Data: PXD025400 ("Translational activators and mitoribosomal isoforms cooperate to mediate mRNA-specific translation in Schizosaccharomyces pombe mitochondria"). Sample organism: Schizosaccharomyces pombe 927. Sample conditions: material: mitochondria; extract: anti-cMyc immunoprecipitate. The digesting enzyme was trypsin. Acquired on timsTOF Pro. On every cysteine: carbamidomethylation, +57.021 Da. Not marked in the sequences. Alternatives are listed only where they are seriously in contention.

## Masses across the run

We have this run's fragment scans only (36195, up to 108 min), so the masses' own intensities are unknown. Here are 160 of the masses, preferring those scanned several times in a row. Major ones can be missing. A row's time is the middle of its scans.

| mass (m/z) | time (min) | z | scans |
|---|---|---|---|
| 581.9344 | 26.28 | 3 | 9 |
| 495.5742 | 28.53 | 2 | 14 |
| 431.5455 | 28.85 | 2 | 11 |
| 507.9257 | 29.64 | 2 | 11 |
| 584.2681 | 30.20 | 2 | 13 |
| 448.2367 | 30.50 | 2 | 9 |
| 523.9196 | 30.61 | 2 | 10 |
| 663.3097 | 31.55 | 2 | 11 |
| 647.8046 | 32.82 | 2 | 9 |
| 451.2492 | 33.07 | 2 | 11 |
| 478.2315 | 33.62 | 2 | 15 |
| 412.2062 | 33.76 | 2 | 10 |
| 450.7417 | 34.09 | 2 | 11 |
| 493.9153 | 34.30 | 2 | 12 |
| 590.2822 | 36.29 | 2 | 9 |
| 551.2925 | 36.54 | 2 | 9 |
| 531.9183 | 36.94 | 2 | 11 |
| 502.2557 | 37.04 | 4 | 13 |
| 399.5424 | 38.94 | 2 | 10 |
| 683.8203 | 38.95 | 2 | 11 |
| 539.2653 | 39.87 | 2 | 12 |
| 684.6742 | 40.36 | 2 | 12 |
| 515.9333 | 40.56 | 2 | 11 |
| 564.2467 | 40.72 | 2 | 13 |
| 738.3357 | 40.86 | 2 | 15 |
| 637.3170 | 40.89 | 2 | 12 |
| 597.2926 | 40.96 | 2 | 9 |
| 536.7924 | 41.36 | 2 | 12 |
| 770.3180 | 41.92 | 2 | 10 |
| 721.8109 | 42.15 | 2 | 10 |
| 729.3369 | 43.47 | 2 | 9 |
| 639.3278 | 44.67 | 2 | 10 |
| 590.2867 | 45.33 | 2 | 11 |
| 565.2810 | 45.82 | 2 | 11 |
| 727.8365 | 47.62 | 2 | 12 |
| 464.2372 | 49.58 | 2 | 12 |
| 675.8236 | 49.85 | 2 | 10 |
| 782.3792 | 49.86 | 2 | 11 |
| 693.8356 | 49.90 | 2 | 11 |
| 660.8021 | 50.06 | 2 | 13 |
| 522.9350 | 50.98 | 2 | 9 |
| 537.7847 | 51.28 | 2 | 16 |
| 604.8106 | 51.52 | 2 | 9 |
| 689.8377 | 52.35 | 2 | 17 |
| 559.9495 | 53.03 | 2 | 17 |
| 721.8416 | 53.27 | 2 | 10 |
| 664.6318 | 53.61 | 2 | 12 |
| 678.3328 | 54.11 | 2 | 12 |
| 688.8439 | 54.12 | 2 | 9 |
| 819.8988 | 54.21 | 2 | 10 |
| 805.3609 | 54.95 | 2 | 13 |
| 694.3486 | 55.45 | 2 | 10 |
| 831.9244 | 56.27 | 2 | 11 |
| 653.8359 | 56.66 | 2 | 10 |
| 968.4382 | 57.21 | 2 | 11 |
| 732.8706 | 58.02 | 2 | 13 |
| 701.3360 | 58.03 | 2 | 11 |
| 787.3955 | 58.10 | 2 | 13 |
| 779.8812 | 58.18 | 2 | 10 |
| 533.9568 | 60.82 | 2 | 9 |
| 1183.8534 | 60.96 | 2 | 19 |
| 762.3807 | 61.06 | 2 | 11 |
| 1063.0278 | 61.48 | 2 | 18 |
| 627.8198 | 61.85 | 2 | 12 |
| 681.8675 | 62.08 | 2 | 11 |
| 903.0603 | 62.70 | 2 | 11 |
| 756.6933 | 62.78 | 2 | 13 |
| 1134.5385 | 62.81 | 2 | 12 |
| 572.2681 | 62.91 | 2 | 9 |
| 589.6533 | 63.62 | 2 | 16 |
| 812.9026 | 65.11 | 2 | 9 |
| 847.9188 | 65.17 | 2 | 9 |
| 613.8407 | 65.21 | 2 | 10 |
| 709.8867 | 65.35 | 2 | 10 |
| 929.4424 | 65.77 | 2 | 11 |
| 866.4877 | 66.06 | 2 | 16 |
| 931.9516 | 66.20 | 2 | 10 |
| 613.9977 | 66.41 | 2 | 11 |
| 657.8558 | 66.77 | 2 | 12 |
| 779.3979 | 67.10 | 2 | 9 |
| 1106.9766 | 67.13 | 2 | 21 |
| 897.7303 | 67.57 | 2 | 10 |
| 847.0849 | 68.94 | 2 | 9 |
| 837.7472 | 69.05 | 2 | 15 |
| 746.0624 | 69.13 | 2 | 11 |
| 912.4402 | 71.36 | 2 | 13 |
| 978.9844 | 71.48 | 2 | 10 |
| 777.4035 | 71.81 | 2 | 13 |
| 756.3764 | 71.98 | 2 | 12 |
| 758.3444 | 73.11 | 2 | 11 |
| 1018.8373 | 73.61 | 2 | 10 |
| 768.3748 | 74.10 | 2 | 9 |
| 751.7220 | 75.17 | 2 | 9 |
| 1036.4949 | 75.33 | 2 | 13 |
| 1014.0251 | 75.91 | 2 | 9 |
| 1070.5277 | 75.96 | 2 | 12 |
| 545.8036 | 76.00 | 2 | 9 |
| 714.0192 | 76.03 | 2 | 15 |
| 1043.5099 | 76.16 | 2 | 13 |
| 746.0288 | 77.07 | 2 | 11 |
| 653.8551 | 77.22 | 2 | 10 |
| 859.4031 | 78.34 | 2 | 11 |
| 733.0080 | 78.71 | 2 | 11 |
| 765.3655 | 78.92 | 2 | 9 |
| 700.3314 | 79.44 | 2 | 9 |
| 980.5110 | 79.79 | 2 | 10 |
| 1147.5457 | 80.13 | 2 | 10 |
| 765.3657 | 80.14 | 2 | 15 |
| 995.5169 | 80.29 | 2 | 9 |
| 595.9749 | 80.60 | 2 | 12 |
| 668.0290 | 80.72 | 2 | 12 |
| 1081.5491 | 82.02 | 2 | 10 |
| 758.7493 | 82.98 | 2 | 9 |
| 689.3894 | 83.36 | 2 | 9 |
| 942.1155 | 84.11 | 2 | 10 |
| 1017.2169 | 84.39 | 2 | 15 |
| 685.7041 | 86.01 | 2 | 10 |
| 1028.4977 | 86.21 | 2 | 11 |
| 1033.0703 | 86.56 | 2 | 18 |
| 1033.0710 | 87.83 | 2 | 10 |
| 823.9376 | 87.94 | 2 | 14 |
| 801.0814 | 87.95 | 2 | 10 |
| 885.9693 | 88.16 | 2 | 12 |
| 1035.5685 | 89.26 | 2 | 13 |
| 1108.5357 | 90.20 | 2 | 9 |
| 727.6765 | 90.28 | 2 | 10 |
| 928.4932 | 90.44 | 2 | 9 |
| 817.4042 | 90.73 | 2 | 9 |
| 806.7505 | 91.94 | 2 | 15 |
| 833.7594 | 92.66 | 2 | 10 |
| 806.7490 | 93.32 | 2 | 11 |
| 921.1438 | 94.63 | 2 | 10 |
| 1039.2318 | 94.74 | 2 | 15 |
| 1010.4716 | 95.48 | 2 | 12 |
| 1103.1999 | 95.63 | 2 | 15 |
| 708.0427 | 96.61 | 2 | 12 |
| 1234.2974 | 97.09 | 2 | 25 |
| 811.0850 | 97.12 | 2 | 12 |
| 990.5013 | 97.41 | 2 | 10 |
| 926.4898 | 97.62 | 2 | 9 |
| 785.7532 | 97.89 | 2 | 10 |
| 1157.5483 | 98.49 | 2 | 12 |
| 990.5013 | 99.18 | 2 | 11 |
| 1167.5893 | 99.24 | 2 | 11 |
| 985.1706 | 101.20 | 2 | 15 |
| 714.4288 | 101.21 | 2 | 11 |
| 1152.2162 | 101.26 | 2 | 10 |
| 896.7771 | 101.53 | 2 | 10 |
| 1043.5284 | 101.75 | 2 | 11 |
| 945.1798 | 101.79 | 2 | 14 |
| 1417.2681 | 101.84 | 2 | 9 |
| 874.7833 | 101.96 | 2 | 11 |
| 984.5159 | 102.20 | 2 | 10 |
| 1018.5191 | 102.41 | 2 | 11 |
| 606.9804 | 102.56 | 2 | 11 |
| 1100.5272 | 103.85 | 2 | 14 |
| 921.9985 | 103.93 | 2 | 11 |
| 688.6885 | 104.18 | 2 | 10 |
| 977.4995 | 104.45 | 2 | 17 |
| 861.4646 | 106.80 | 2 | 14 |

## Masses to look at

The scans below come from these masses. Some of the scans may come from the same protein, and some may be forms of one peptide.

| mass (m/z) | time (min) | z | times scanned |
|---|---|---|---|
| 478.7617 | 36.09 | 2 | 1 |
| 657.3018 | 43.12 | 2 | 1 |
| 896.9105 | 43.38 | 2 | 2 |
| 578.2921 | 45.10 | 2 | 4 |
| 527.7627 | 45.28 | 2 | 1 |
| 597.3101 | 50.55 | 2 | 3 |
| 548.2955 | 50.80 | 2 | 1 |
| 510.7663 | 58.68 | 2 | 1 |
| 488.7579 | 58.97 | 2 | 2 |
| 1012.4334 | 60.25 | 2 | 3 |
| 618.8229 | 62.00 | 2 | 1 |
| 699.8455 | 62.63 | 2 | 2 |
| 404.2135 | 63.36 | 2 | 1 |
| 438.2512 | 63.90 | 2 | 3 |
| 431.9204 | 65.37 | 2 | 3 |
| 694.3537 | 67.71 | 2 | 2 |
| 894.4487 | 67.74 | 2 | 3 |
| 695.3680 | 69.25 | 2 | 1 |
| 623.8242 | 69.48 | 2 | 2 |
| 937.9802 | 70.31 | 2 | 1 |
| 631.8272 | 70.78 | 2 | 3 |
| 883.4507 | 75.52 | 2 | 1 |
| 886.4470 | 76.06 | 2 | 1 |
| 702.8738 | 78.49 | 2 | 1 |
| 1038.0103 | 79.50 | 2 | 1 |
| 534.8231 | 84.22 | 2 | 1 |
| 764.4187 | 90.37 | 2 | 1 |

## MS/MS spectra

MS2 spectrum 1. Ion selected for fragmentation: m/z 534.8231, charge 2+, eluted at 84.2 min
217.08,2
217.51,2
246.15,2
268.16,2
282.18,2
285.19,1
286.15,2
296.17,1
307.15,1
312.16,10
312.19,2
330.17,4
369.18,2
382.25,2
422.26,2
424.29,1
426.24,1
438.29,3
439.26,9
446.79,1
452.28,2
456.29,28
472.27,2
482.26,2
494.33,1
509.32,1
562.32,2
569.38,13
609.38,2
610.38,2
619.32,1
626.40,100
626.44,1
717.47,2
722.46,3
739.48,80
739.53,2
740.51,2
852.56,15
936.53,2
Best match: DTLLGLPLAR
P(correct): 0.99
Source protein: Probable sterol O-acyltransferase 1 (are1, Q10269)
What each peak is:
217.08	b2
285.19	y5(2+)
312.16	b3-H2O
330.17	b3
439.26	y4-NH3
456.29	y4
482.26	b5-H2O
569.38	y5
609.38	y6-NH3
626.40	y6
722.46	y7-NH3
739.48	y7
852.56	y8

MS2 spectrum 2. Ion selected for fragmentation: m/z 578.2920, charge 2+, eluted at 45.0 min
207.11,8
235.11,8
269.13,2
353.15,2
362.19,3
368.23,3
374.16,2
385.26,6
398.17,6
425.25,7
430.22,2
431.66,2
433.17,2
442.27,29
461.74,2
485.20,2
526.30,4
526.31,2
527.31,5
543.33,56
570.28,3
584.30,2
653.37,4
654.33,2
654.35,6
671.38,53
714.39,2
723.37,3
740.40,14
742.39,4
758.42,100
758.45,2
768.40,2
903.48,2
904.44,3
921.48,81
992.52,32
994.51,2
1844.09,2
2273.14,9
Best match: YAYSQTGPLR
P(correct): 0.99
Source protein: Uncharacterized protein C17G9.13c (SPBC17G9.13c, Q9UUD9)
What each peak is:
207.11	a2
235.11	b2
368.23	y3-NH3
374.16	int. SQTG
385.26	y3
398.17	b3
425.25	y4-NH3
442.27	y4
485.20	b4
526.30	y5-NH3
543.33	y5
653.37	y6-H2O
654.35	y6-NH3
671.38	y6
740.40	y7-H2O
758.42	y7
903.48	y8-H2O
904.44	y8-NH3
921.48	y8
992.52	y9

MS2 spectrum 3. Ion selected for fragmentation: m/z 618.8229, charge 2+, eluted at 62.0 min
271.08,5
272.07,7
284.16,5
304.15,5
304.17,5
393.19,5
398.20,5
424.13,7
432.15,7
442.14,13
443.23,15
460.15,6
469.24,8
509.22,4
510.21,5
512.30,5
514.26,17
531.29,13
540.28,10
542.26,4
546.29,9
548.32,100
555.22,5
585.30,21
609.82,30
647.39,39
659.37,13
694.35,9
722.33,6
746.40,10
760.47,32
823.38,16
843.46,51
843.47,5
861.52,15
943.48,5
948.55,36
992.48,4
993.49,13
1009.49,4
Best match: QCSTLVPLYR
P(correct): 0.99
Source protein: Uncharacterized protein C17G9.13c (SPBC17G9.13c, Q9UUD9)
What each peak is:
271.08	b2-H2O
272.07	b2-NH3
460.15	b4-NH3
531.29	y4-NH3
548.32	y4
609.82	precursor-H2O(2+)
647.39	y5
760.47	y6
861.52	y7
948.55	y8

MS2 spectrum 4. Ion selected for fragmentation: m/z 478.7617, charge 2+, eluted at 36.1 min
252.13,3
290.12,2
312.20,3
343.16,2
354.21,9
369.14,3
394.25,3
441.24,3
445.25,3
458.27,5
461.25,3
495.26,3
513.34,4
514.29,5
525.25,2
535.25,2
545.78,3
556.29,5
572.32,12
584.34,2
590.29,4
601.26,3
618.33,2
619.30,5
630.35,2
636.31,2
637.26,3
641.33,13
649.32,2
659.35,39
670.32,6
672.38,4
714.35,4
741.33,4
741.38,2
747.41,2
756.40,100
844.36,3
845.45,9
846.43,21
Best match: SLPSNSPVR
P(correct): 0.90
Source protein: Uncharacterized protein C17G9.13c (SPBC17G9.13c, Q9UUD9)
What each peak is:
354.21	y3-NH3
441.24	y4-NH3
458.27	y4
572.32	y5
641.33	y6-H2O
659.35	y6
756.40	y7

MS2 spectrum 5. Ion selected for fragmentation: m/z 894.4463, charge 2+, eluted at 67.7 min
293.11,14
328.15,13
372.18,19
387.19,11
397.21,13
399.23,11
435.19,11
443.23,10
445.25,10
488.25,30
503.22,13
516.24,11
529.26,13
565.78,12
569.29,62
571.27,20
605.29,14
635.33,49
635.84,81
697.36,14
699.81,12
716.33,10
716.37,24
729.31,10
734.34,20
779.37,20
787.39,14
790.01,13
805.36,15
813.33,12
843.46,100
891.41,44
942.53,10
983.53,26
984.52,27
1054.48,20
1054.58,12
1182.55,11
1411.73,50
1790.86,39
Best match: AQIEEYAPVAEVPM[Oxidation]PK
P(correct): 0.90
Source protein: Chromatin structure-remodeling complex subunit sfh1 (sfh1, Q9USM3)
What each peak is:
488.25	y4
571.27	b5
716.33	b6-H2O
716.37	y6
734.34	b6
787.39	y7
805.36	b7
983.53	y9
1054.58	y10

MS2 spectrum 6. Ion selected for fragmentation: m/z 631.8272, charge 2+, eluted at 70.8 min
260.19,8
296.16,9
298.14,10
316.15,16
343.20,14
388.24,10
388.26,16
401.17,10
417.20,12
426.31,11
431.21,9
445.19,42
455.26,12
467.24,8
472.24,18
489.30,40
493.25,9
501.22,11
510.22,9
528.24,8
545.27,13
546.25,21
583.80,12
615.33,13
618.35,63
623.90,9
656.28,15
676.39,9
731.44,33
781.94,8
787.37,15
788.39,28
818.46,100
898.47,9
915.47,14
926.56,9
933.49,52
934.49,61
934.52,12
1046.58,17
Best match: DTLDSLETQLK
P(correct): 0.99
Source protein: Vacuolar protein sorting-associated protein vps5 (vps5, Q9C0U7)
What each peak is:
260.19	y2
316.15	int. LDS
343.20	int. TQL
388.26	y3
417.20	a4
431.21	int. SLET
445.19	b4
467.24	y8(2+)
472.24	int. LETQ
489.30	y4
618.35	y5
731.44	y6
818.46	y7
915.47	y8-H2O
933.49	y8
934.49	y8 isotope
1046.58	y9

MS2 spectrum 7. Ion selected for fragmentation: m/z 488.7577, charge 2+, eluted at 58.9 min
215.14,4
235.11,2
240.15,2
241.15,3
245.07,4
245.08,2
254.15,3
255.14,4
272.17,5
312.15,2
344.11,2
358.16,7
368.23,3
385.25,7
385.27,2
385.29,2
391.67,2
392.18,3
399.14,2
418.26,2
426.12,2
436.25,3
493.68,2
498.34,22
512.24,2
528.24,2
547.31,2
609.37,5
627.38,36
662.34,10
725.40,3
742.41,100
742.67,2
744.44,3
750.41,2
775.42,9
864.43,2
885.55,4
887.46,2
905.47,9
Best match: AYDELLPR
P(correct): 0.99
Source protein: Uncharacterized protein C17G9.13c (SPBC17G9.13c, Q9UUD9)
What each peak is:
235.11	b2
255.14	y2-NH3
272.17	y2
358.16	int. DEL
368.23	y3-NH3
385.25	y3
498.34	y4
609.37	y5-H2O
627.38	y5
742.41	y6
887.46	y7-H2O
905.47	y7

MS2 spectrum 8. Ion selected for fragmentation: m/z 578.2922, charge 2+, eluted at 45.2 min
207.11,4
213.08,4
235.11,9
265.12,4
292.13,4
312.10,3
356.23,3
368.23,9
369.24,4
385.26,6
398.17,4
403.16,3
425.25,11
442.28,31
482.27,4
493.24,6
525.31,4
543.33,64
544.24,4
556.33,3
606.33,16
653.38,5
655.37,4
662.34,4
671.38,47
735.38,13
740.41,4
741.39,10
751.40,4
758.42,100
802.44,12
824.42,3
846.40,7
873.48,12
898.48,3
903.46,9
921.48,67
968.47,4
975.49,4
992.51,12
The same precursor as scan 2 and at about the same time. Shared peaks include scan 2's b3, y3, y4, y5, y6, y7, y8 and y9.
Best match: YAYSQTGPLR
P(correct): 0.99
Source protein: Uncharacterized protein C17G9.13c (SPBC17G9.13c, Q9UUD9)
What each peak is:
207.11	a2
235.11	b2
368.23	y3-NH3
385.26	y3
398.17	b3
425.25	y4-NH3
442.28	y4
543.33	y5
653.38	y6-H2O
671.38	y6
741.39	y7-NH3
758.42	y7
921.48	y8
975.49	y9-NH3
992.51	y9

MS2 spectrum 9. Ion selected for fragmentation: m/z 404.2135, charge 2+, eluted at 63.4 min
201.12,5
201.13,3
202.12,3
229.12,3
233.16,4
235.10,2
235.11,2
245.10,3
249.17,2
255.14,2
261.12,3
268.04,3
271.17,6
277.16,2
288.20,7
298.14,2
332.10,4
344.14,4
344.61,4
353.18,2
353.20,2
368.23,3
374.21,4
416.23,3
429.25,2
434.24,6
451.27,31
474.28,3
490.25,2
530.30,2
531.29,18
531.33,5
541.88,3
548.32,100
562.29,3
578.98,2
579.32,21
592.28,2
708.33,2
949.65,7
Best match: DLDFIGK
P(correct): 0.85
Source protein: Probable sterol O-acyltransferase 1 (are1, Q10269)
What each peak is:
201.12	a2
229.12	b2
344.14	b3
562.29	y5-NH3
579.32	y5

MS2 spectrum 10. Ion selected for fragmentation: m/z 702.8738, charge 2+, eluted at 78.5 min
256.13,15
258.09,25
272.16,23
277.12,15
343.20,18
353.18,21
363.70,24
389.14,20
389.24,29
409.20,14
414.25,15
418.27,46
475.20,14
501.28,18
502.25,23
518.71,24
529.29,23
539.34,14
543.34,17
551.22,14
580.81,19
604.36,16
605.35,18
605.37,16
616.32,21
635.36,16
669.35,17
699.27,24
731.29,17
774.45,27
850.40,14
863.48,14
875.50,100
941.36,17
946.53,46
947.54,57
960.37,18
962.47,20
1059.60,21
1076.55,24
Best match: ESLEATGLWLASK
P(correct): 0.90
Source protein: Probable folylpolyglutamate synthase (met7, O74742)
What each peak is:
272.16	int. TGL
418.27	y4
529.29	y10-H2O(2+)
604.36	y5
774.45	y7
875.50	y8
946.53	y9

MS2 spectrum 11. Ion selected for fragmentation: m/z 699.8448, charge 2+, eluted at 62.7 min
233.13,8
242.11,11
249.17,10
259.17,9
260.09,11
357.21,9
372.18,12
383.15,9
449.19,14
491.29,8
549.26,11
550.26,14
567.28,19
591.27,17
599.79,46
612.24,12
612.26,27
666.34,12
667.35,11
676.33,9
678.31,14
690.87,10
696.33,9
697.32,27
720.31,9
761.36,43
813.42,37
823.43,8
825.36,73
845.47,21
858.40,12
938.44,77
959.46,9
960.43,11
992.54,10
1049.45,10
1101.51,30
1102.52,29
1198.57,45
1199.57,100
Best match: SLPYLEEQYEK
P(correct): 0.99
Source protein: Vacuolar protein sorting-associated protein vps5 (vps5, Q9C0U7)
What each peak is:
549.26	y4-H2O
567.28	y4
591.27	y9-NH3(2+)
599.79	y9(2+)
678.31	y5-H2O
696.33	y5
825.36	y6
938.44	y7
1101.51	y8
1198.57	y9

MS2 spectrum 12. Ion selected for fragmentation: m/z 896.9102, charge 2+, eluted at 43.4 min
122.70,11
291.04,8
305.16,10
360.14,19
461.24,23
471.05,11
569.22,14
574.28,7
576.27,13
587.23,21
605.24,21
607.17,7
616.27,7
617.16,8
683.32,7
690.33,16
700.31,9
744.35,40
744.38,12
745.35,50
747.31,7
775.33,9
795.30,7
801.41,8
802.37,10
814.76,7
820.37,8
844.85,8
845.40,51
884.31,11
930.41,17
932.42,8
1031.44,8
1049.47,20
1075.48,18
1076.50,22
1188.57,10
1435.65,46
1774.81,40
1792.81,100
Best match: TGSTEELTETPADENAK
P(correct): 0.90
Source protein: General negative regulator of transcription subunit 2 (not2, P87240)
What each peak is:
461.24	y4
576.27	y5
587.23	b6-H2O
605.24	b6
700.31	b7-H2O
744.35	y7
845.40	y8
930.41	b9-H2O
1031.44	b10-H2O
1049.47	b10
1075.48	y10
1188.57	y11
1792.81	precursor

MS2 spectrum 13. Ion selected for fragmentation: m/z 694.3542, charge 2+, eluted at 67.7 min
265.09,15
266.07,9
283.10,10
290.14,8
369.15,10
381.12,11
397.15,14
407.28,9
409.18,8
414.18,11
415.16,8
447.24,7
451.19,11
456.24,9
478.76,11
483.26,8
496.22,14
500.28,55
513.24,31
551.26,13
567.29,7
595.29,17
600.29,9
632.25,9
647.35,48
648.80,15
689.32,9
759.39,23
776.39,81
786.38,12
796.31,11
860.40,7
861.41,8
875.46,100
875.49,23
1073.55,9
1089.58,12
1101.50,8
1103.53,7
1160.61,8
Best match: NNANVVEFPLDR
P(correct): 0.99
Source protein: Probable sterol O-acyltransferase 1 (are1, Q10269)
What each peak is:
290.14	y2
397.15	b4-NH3
414.18	b4
478.76	y8-H2O(2+)
483.26	y4-NH3
496.22	b5-NH3
500.28	y4
513.24	b5
595.29	b6-NH3
647.35	y5
776.39	y6
875.46	y7

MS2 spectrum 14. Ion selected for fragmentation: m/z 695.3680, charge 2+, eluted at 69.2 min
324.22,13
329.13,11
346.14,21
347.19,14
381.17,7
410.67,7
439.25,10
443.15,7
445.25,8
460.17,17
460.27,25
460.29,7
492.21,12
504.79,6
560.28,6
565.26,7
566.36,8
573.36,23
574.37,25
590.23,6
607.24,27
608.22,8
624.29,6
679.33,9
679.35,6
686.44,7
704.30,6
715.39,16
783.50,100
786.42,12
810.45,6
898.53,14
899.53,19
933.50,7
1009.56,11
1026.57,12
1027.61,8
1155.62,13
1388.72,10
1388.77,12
Best match: FSEQDPILIEAK
P(correct): 0.99
Source protein: Vacuolar protein sorting-associated protein vps5 (vps5, Q9C0U7)
What each peak is:
346.14	b3-H2O
347.19	y3
439.25	int. DPIL
460.17	int. SEQD
460.27	y4
492.21	b4
504.79	y9-H2O(2+)
566.36	int. PILIE
573.36	y5
607.24	b5
686.44	y6
704.30	b6
783.50	y7
898.53	y8
1009.56	y9-NH3
1155.62	y10

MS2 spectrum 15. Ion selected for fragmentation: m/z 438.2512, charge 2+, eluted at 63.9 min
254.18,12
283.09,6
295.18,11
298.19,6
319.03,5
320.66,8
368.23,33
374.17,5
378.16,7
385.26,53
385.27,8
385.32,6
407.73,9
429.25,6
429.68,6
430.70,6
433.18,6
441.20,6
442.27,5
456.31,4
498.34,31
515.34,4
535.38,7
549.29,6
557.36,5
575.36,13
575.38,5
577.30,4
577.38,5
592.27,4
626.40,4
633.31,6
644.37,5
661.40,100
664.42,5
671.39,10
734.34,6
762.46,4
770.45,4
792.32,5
Best match: DVYIPIR
P(correct): 0.95
Source protein: Chromatin structure-remodeling complex subunit sfh1 (sfh1, Q9USM3)
What each peak is:
368.23	y3-NH3
378.16	b3
385.26	y3
429.25	precursor-H2O(2+)
498.34	y4
644.37	y5-NH3
661.40	y5

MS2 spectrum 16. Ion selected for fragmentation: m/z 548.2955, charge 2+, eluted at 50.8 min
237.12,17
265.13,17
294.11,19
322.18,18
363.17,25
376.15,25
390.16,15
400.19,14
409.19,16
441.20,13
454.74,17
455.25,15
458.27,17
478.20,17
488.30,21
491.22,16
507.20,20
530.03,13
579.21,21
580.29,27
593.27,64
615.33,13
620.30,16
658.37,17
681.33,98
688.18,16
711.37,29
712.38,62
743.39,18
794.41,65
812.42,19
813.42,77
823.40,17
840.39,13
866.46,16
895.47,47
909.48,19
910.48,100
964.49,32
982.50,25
Best match: LSTLTNGSFR
P(correct): 0.99
Source protein: Protein transport protein tip20 (tip20, Q9C0W8)
What each peak is:
322.18	y2
580.29	y5
681.33	y6
794.41	y7
895.47	y8
964.49	y9-H2O
982.50	y9

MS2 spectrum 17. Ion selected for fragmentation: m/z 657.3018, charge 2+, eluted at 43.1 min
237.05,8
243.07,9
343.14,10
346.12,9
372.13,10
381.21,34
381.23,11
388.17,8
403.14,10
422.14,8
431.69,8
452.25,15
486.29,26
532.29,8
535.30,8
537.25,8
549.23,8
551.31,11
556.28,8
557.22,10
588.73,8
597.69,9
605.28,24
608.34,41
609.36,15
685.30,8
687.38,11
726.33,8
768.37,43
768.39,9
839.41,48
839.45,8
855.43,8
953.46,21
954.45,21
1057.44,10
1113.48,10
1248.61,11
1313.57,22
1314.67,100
Best match: SLCNACGVAYAK
P(correct): 0.99
Source protein: Chromatin structure-remodeling complex subunit sfh1 (sfh1, Q9USM3)
What each peak is:
343.14	b3-H2O
346.12	int. CNA
381.21	y3
403.14	int. NACG
452.25	y4
551.31	y5
605.28	y11-NH3(2+)
608.34	y6
768.37	y7
839.41	y8
953.46	y9
1113.48	y10

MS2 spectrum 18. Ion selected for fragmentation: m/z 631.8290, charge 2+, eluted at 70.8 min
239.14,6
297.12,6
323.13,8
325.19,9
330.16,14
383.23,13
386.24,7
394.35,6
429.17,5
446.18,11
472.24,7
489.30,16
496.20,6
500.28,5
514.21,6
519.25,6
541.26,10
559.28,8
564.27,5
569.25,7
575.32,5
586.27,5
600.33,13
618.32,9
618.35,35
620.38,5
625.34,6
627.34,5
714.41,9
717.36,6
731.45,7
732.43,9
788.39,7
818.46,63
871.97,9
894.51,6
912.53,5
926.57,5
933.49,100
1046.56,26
Same precursor as scan 6 and at about the same time. Shared peaks include that scan's y4, y5, y7, y8 and y9.
Best match: DTLDSLETQLK
P(correct): 0.99
Source protein: Vacuolar protein sorting-associated protein vps5 (vps5, Q9C0U7)
What each peak is:
330.16	b3
472.24	int. LETQ
489.30	y4
514.21	b5-H2O
600.33	y5-H2O
618.35	y5
714.41	y6-NH3
818.46	y7
933.49	y8
1046.56	y9

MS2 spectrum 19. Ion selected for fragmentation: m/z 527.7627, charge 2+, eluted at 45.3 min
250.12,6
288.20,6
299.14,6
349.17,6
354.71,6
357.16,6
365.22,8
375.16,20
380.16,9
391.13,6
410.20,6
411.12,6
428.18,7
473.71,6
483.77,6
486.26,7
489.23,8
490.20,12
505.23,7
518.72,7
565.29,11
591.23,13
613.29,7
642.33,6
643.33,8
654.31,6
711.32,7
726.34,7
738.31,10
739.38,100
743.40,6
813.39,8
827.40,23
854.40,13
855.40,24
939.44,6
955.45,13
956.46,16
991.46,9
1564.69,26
Best match: VTDPNYFAK
P(correct): 0.99
Source protein: Probable sterol O-acyltransferase 1 (are1, Q10269)
What each peak is:
365.22	y3
642.33	y5
739.38	y6
854.40	y7
955.45	y8
956.46	y8 isotope

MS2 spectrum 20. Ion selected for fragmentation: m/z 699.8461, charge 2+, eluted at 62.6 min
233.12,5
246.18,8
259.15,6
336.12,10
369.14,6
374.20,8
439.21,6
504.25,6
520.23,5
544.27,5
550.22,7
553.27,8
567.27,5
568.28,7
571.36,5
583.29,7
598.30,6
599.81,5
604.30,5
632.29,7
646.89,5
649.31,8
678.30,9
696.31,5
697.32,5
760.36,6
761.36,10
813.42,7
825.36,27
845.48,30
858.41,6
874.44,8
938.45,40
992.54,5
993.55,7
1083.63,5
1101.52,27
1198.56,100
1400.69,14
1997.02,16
The same precursor as scan 11 and at about the same time. Recurring here: scan 11's y4, y5, y6, y7, y8 and y9.
Best match: SLPYLEEQYEK
P(correct): 0.99
Source protein: Vacuolar protein sorting-associated protein vps5 (vps5, Q9C0U7)
What each peak is:
439.21	y3
550.22	int. EEQY
567.27	y4
632.29	int. PYLEE
678.30	y5-H2O
696.31	y5
760.36	int. PYLEEQ
825.36	y6
938.45	y7
1101.52	y8
1198.56	y9

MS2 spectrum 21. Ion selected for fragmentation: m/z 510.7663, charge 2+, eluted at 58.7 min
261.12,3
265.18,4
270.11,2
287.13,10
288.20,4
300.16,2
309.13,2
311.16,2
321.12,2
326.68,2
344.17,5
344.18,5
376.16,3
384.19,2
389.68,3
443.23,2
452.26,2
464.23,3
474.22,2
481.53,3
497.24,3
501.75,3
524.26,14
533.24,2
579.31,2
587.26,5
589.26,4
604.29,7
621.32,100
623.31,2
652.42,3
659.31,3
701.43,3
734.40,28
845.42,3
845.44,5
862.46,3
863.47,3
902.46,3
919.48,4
Best match: TGQLPYWR
P(correct): 0.99
Source protein: Chromatin structure-remodeling complex subunit sfh1 (sfh1, Q9USM3)
What each peak is:
270.11	b3-NH3
287.13	b3
311.16	y4(2+)
344.17	y2-NH3
524.26	y3
604.29	y4-NH3
621.32	y4
734.40	y5
862.46	y6
902.46	y7-NH3
919.48	y7

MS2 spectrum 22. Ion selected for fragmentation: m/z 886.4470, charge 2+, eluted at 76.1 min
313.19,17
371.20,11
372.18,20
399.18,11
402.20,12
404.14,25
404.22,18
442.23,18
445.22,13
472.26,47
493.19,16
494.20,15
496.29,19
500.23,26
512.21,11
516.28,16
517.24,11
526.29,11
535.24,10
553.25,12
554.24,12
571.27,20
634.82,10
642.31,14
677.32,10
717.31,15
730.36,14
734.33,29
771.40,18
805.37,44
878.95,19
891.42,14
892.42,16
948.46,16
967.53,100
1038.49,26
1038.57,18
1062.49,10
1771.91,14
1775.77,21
Relative to scan 5, the neutral mass is about 16.00 Da lighter. Shared peaks include scan 5's b5, b6 and b7. Moved by the same mass: scan 5's y4 to 472.26, y7 to 771.40, y9 to 967.53, y10 to 1038.57.
Best match: AQIEEYAPVAEVPMPK
P(correct): 0.90
Source protein: Chromatin structure-remodeling complex subunit sfh1 (sfh1, Q9USM3)
What each peak is:
313.19	b3
371.20	int. QIE
372.18	int. IEE
442.23	b4
472.26	y4
493.19	int. EEYA
535.24	int. IEEY
554.24	b5-NH3
571.27	b5
717.31	b6-NH3
730.36	y13(2+)
734.33	b6
771.40	y7
805.37	b7
967.53	y9
1038.57	y10
1771.91	precursor

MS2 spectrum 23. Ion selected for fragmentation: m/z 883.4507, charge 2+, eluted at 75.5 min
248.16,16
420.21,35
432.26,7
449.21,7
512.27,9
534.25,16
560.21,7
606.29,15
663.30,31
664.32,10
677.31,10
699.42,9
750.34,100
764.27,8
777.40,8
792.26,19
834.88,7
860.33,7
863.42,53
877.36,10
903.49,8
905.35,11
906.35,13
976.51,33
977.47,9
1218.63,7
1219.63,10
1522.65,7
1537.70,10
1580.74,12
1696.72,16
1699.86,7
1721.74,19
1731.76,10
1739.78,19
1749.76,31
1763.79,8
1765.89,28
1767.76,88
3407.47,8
Best match: LM[Oxidation]STVELLSLESGENK
P(correct): 0.90
Source protein: Protein transport protein tip20 (tip20, Q9C0W8)
What each peak is:
449.21	b4
534.25	y5
663.30	y6
677.31	b6
863.42	y8
903.49	b8
976.51	y9
1218.63	y11
1219.63	y11 isotope

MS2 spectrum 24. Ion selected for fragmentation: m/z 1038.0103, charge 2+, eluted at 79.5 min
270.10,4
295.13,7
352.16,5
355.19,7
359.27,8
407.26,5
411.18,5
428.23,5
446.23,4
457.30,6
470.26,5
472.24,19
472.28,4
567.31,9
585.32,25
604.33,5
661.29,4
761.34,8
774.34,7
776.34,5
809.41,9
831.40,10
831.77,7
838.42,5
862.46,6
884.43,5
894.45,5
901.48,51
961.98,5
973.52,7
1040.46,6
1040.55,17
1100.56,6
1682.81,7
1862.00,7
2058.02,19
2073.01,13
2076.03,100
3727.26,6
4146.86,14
Best match: ESAIALTCEQAPEAMNVLK
P(correct): 0.90
Source protein: Probable folylpolyglutamate synthase (met7, O74742)
What each peak is:
472.24	b5
567.31	b6-H2O
585.32	b6
894.45	y16(2+)
901.48	y8
1100.56	y10

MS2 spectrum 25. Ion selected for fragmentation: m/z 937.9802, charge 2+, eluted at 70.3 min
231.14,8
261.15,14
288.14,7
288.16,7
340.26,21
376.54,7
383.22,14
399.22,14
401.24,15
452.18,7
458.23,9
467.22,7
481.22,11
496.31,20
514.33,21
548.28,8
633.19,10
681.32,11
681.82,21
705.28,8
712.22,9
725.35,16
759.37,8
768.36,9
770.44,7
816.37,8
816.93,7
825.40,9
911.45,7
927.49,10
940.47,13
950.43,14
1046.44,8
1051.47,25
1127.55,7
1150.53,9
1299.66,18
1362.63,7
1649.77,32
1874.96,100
Best match: ILISSPNVTSDEATWNK
P(correct): 0.90
Source protein: TPR repeat-containing protein C19B12.01 (SPAC19B12.01, O36033)
What each peak is:
261.15	y2
288.16	int. ISS
340.26	b3
401.24	int. LISS
496.31	b5-H2O
514.33	b5
548.28	y4
681.32	y12(2+)
768.36	y14(2+)
816.37	y15-NH3(2+)
950.43	y8
1051.47	y9
1150.53	y10
1874.96	precursor

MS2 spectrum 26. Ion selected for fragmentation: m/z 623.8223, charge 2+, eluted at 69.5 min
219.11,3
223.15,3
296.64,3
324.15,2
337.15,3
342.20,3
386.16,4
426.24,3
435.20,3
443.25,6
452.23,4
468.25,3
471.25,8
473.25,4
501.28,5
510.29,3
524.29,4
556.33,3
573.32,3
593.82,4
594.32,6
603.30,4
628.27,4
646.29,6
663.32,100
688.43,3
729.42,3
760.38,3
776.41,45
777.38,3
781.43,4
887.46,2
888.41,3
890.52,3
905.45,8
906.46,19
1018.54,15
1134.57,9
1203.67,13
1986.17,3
Best match: LDIELPNNYR
P(correct): 0.99
Source protein: Chromatin structure-remodeling complex subunit sfh1 (sfh1, Q9USM3)
What each peak is:
342.20	b3
435.20	y3-NH3
443.25	a4
452.23	y3
471.25	b4
646.29	y5-NH3
663.32	y5
776.41	y6
888.41	y7-NH3
905.45	y7
1018.54	y8

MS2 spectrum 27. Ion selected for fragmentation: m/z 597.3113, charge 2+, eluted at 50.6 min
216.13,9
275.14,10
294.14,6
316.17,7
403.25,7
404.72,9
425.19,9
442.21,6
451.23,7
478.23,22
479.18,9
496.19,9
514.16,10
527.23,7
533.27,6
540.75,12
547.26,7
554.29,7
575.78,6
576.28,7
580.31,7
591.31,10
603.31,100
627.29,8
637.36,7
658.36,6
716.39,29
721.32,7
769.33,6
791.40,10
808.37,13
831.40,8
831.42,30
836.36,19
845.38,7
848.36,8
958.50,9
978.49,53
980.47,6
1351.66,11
Best match: SKFDIAEVER
P(correct): 0.99
Source protein: Protein transport protein tip20 (tip20, Q9C0W8)
What each peak is:
216.13	b2
478.23	b4
591.31	b5
603.31	y5
716.39	y6
791.40	b7
831.42	y7
978.49	y8

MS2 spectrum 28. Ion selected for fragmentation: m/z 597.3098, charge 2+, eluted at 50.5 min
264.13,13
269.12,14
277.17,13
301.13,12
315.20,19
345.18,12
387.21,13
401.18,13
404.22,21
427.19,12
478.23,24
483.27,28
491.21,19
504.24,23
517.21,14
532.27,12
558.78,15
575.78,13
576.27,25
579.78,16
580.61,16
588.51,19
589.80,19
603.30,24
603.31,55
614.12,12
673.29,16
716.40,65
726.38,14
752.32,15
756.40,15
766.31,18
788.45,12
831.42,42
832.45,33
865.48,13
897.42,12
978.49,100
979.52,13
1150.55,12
The same precursor as scan 27 and at about the same time. The peaks in common include scan 27's b4, y5, y6, y7 and y8.
Best match: SKFDIAEVER
P(correct): 0.99
Source protein: Protein transport protein tip20 (tip20, Q9C0W8)
What each peak is:
478.23	b4
532.27	y4
603.31	y5
716.40	y6
831.42	y7
978.49	y8

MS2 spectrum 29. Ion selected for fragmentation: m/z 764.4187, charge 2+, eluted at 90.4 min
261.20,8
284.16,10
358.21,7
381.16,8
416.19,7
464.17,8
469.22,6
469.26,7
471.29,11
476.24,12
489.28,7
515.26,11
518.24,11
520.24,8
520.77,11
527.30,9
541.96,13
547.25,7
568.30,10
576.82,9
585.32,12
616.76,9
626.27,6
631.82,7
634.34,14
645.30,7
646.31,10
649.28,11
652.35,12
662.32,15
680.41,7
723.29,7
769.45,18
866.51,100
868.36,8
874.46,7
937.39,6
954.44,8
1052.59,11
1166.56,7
Best match: TLFNWPAINPNLK
P(correct): 0.90
Source protein: Protein transport protein tip20 (tip20, Q9C0W8)
What each peak is:
469.22	int. NWPA
471.29	y4
476.24	b4
568.30	y5-NH3
585.32	y5
634.34	a5
645.30	b5-NH3
662.32	b5
769.45	y7
866.51	y8
1052.59	y9

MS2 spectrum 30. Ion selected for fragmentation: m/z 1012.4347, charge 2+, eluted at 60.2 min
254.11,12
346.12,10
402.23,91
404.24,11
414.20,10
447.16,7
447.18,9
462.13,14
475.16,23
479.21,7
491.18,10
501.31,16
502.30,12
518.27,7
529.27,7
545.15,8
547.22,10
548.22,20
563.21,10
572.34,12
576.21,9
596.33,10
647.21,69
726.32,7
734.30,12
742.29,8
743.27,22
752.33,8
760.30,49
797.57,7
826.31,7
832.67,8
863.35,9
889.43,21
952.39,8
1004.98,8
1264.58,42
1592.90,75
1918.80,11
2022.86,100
Best match: NACEGDLPDYDSDAVPGTK
P(correct): 0.90
Source protein: Chromatin structure-remodeling complex subunit sfh1 (sfh1, Q9USM3)
What each peak is:
346.12	b3
402.23	y4
447.16	a4
462.13	int. CEGD
475.16	b4
491.18	int. PDYD
501.31	y5
572.34	y6
647.21	b6
742.29	b7-H2O
743.27	b7-NH3
760.30	b7
889.43	y9
1264.58	y12

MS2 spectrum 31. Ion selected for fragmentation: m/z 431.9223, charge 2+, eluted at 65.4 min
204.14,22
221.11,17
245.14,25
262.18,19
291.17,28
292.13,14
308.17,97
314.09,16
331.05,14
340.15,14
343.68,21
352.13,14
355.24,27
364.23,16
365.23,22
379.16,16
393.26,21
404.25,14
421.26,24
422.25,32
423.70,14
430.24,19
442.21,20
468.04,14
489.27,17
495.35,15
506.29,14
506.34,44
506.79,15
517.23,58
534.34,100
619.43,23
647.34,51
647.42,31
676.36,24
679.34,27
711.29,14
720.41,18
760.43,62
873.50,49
Best match: not identified

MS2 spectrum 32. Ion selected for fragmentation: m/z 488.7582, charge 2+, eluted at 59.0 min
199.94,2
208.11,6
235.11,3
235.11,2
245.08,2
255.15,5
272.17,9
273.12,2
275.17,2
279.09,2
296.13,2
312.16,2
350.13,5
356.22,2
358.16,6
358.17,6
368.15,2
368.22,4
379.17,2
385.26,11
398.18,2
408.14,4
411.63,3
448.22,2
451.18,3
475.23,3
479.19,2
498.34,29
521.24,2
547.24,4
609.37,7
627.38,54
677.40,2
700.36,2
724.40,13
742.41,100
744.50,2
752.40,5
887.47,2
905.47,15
The same precursor as scan 7 and at about the same time. Shared peaks include that scan's b2, y2, y3, y4, y5, y6 and y7.
Best match: AYDELLPR
P(correct): 0.99
Source protein: Uncharacterized protein C17G9.13c (SPBC17G9.13c, Q9UUD9)
What each peak is:
235.11	b2
255.15	y2-NH3
272.17	y2
350.13	b3
356.22	int. ELL
358.16	int. DEL
368.22	y3-NH3
385.26	y3
408.14	int. YDE
498.34	y4
609.37	y5-H2O
627.38	y5
724.40	y6-H2O
742.41	y6
887.47	y7-H2O
905.47	y7

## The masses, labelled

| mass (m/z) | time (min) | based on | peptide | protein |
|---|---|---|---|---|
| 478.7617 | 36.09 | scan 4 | SLPSNSPVR | SPBC17G9.13c |
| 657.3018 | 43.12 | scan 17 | SLCNACGVAYAK | sfh1 |
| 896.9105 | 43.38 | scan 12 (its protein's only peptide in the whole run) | TGSTEELTETPADENAK | not2 (rests on one peptide) |
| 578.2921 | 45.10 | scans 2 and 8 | YAYSQTGPLR | SPBC17G9.13c |
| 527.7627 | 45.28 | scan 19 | VTDPNYFAK | are1 |
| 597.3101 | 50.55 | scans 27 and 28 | SKFDIAEVER | tip20 |
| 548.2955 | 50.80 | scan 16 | LSTLTNGSFR | tip20 |
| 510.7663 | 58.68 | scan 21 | TGQLPYWR | sfh1 |
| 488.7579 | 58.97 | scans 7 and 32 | AYDELLPR | SPBC17G9.13c |
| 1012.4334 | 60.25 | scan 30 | NACEGDLPDYDSDAVPGTK | sfh1 |
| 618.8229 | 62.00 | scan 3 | QCSTLVPLYR | SPBC17G9.13c |
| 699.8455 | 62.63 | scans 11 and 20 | SLPYLEEQYEK | vps5 |
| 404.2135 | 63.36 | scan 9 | DLDFIGK | are1 |
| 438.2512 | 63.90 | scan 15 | DVYIPIR | sfh1 |
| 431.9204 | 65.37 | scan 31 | unknown | - |
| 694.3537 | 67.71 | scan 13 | NNANVVEFPLDR | are1 |
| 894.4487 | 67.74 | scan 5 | AQIEEYAPVAEVPM[Oxidation]PK | sfh1 |
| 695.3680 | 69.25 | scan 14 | FSEQDPILIEAK | vps5 |
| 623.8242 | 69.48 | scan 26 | LDIELPNNYR | sfh1 |
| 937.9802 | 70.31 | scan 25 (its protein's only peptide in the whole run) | ILISSPNVTSDEATWNK | SPAC19B12.01 (rests on one peptide) |
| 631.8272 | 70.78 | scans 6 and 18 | DTLDSLETQLK | vps5 |
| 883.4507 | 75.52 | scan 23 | LM[Oxidation]STVELLSLESGENK | tip20 |
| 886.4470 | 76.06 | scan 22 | AQIEEYAPVAEVPMPK | sfh1 |
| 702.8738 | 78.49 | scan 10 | ESLEATGLWLASK | met7 |
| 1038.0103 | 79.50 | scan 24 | ESAIALTCEQAPEAMNVLK | met7 |
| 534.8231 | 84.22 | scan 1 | DTLLGLPLAR | are1 |
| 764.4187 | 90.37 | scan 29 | TLFNWPAINPNLK | tip20 |

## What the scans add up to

- Scans 1, 9, 13 and 19: 4 peptides of Probable sterol O-acyltransferase 1 (are1, Q10269). These scans cover residues 50-61, 87-95, 125-134 and 367-373 of its 537 residues.
- Scans 2, 3, 4, 7, 8 and 32: 4 peptides of Uncharacterized protein C17G9.13c (SPBC17G9.13c, Q9UUD9). These scans cover residues 46-55, 127-136, 156-164 and 214-221 of its 317 residues.
- Scans 5, 15, 17, 21, 22, 26 and 30: 6 peptides of Chromatin structure-remodeling complex subunit sfh1 (sfh1, Q9USM3). These scans cover residues 115-131, 175-190, 258-276 and 394-413 of its 418 residues.
- Scans 6, 11, 14, 18 and 20: 3 peptides of Vacuolar protein sorting-associated protein vps5 (vps5, Q9C0U7). These scans cover residues 359-381 and 504-514 of its 576 residues.
- Scans 10 and 24: 2 peptides of Probable folylpolyglutamate synthase (met7, O74742). These scans cover residues 239-257 and 352-364 of its 505 residues.
- Scans 16, 23, 27, 28 and 29: 4 peptides of Protein transport protein tip20 (tip20, Q9C0W8). These scans cover residues 161-173, 433-442, 488-497 and 617-632 of its 678 residues.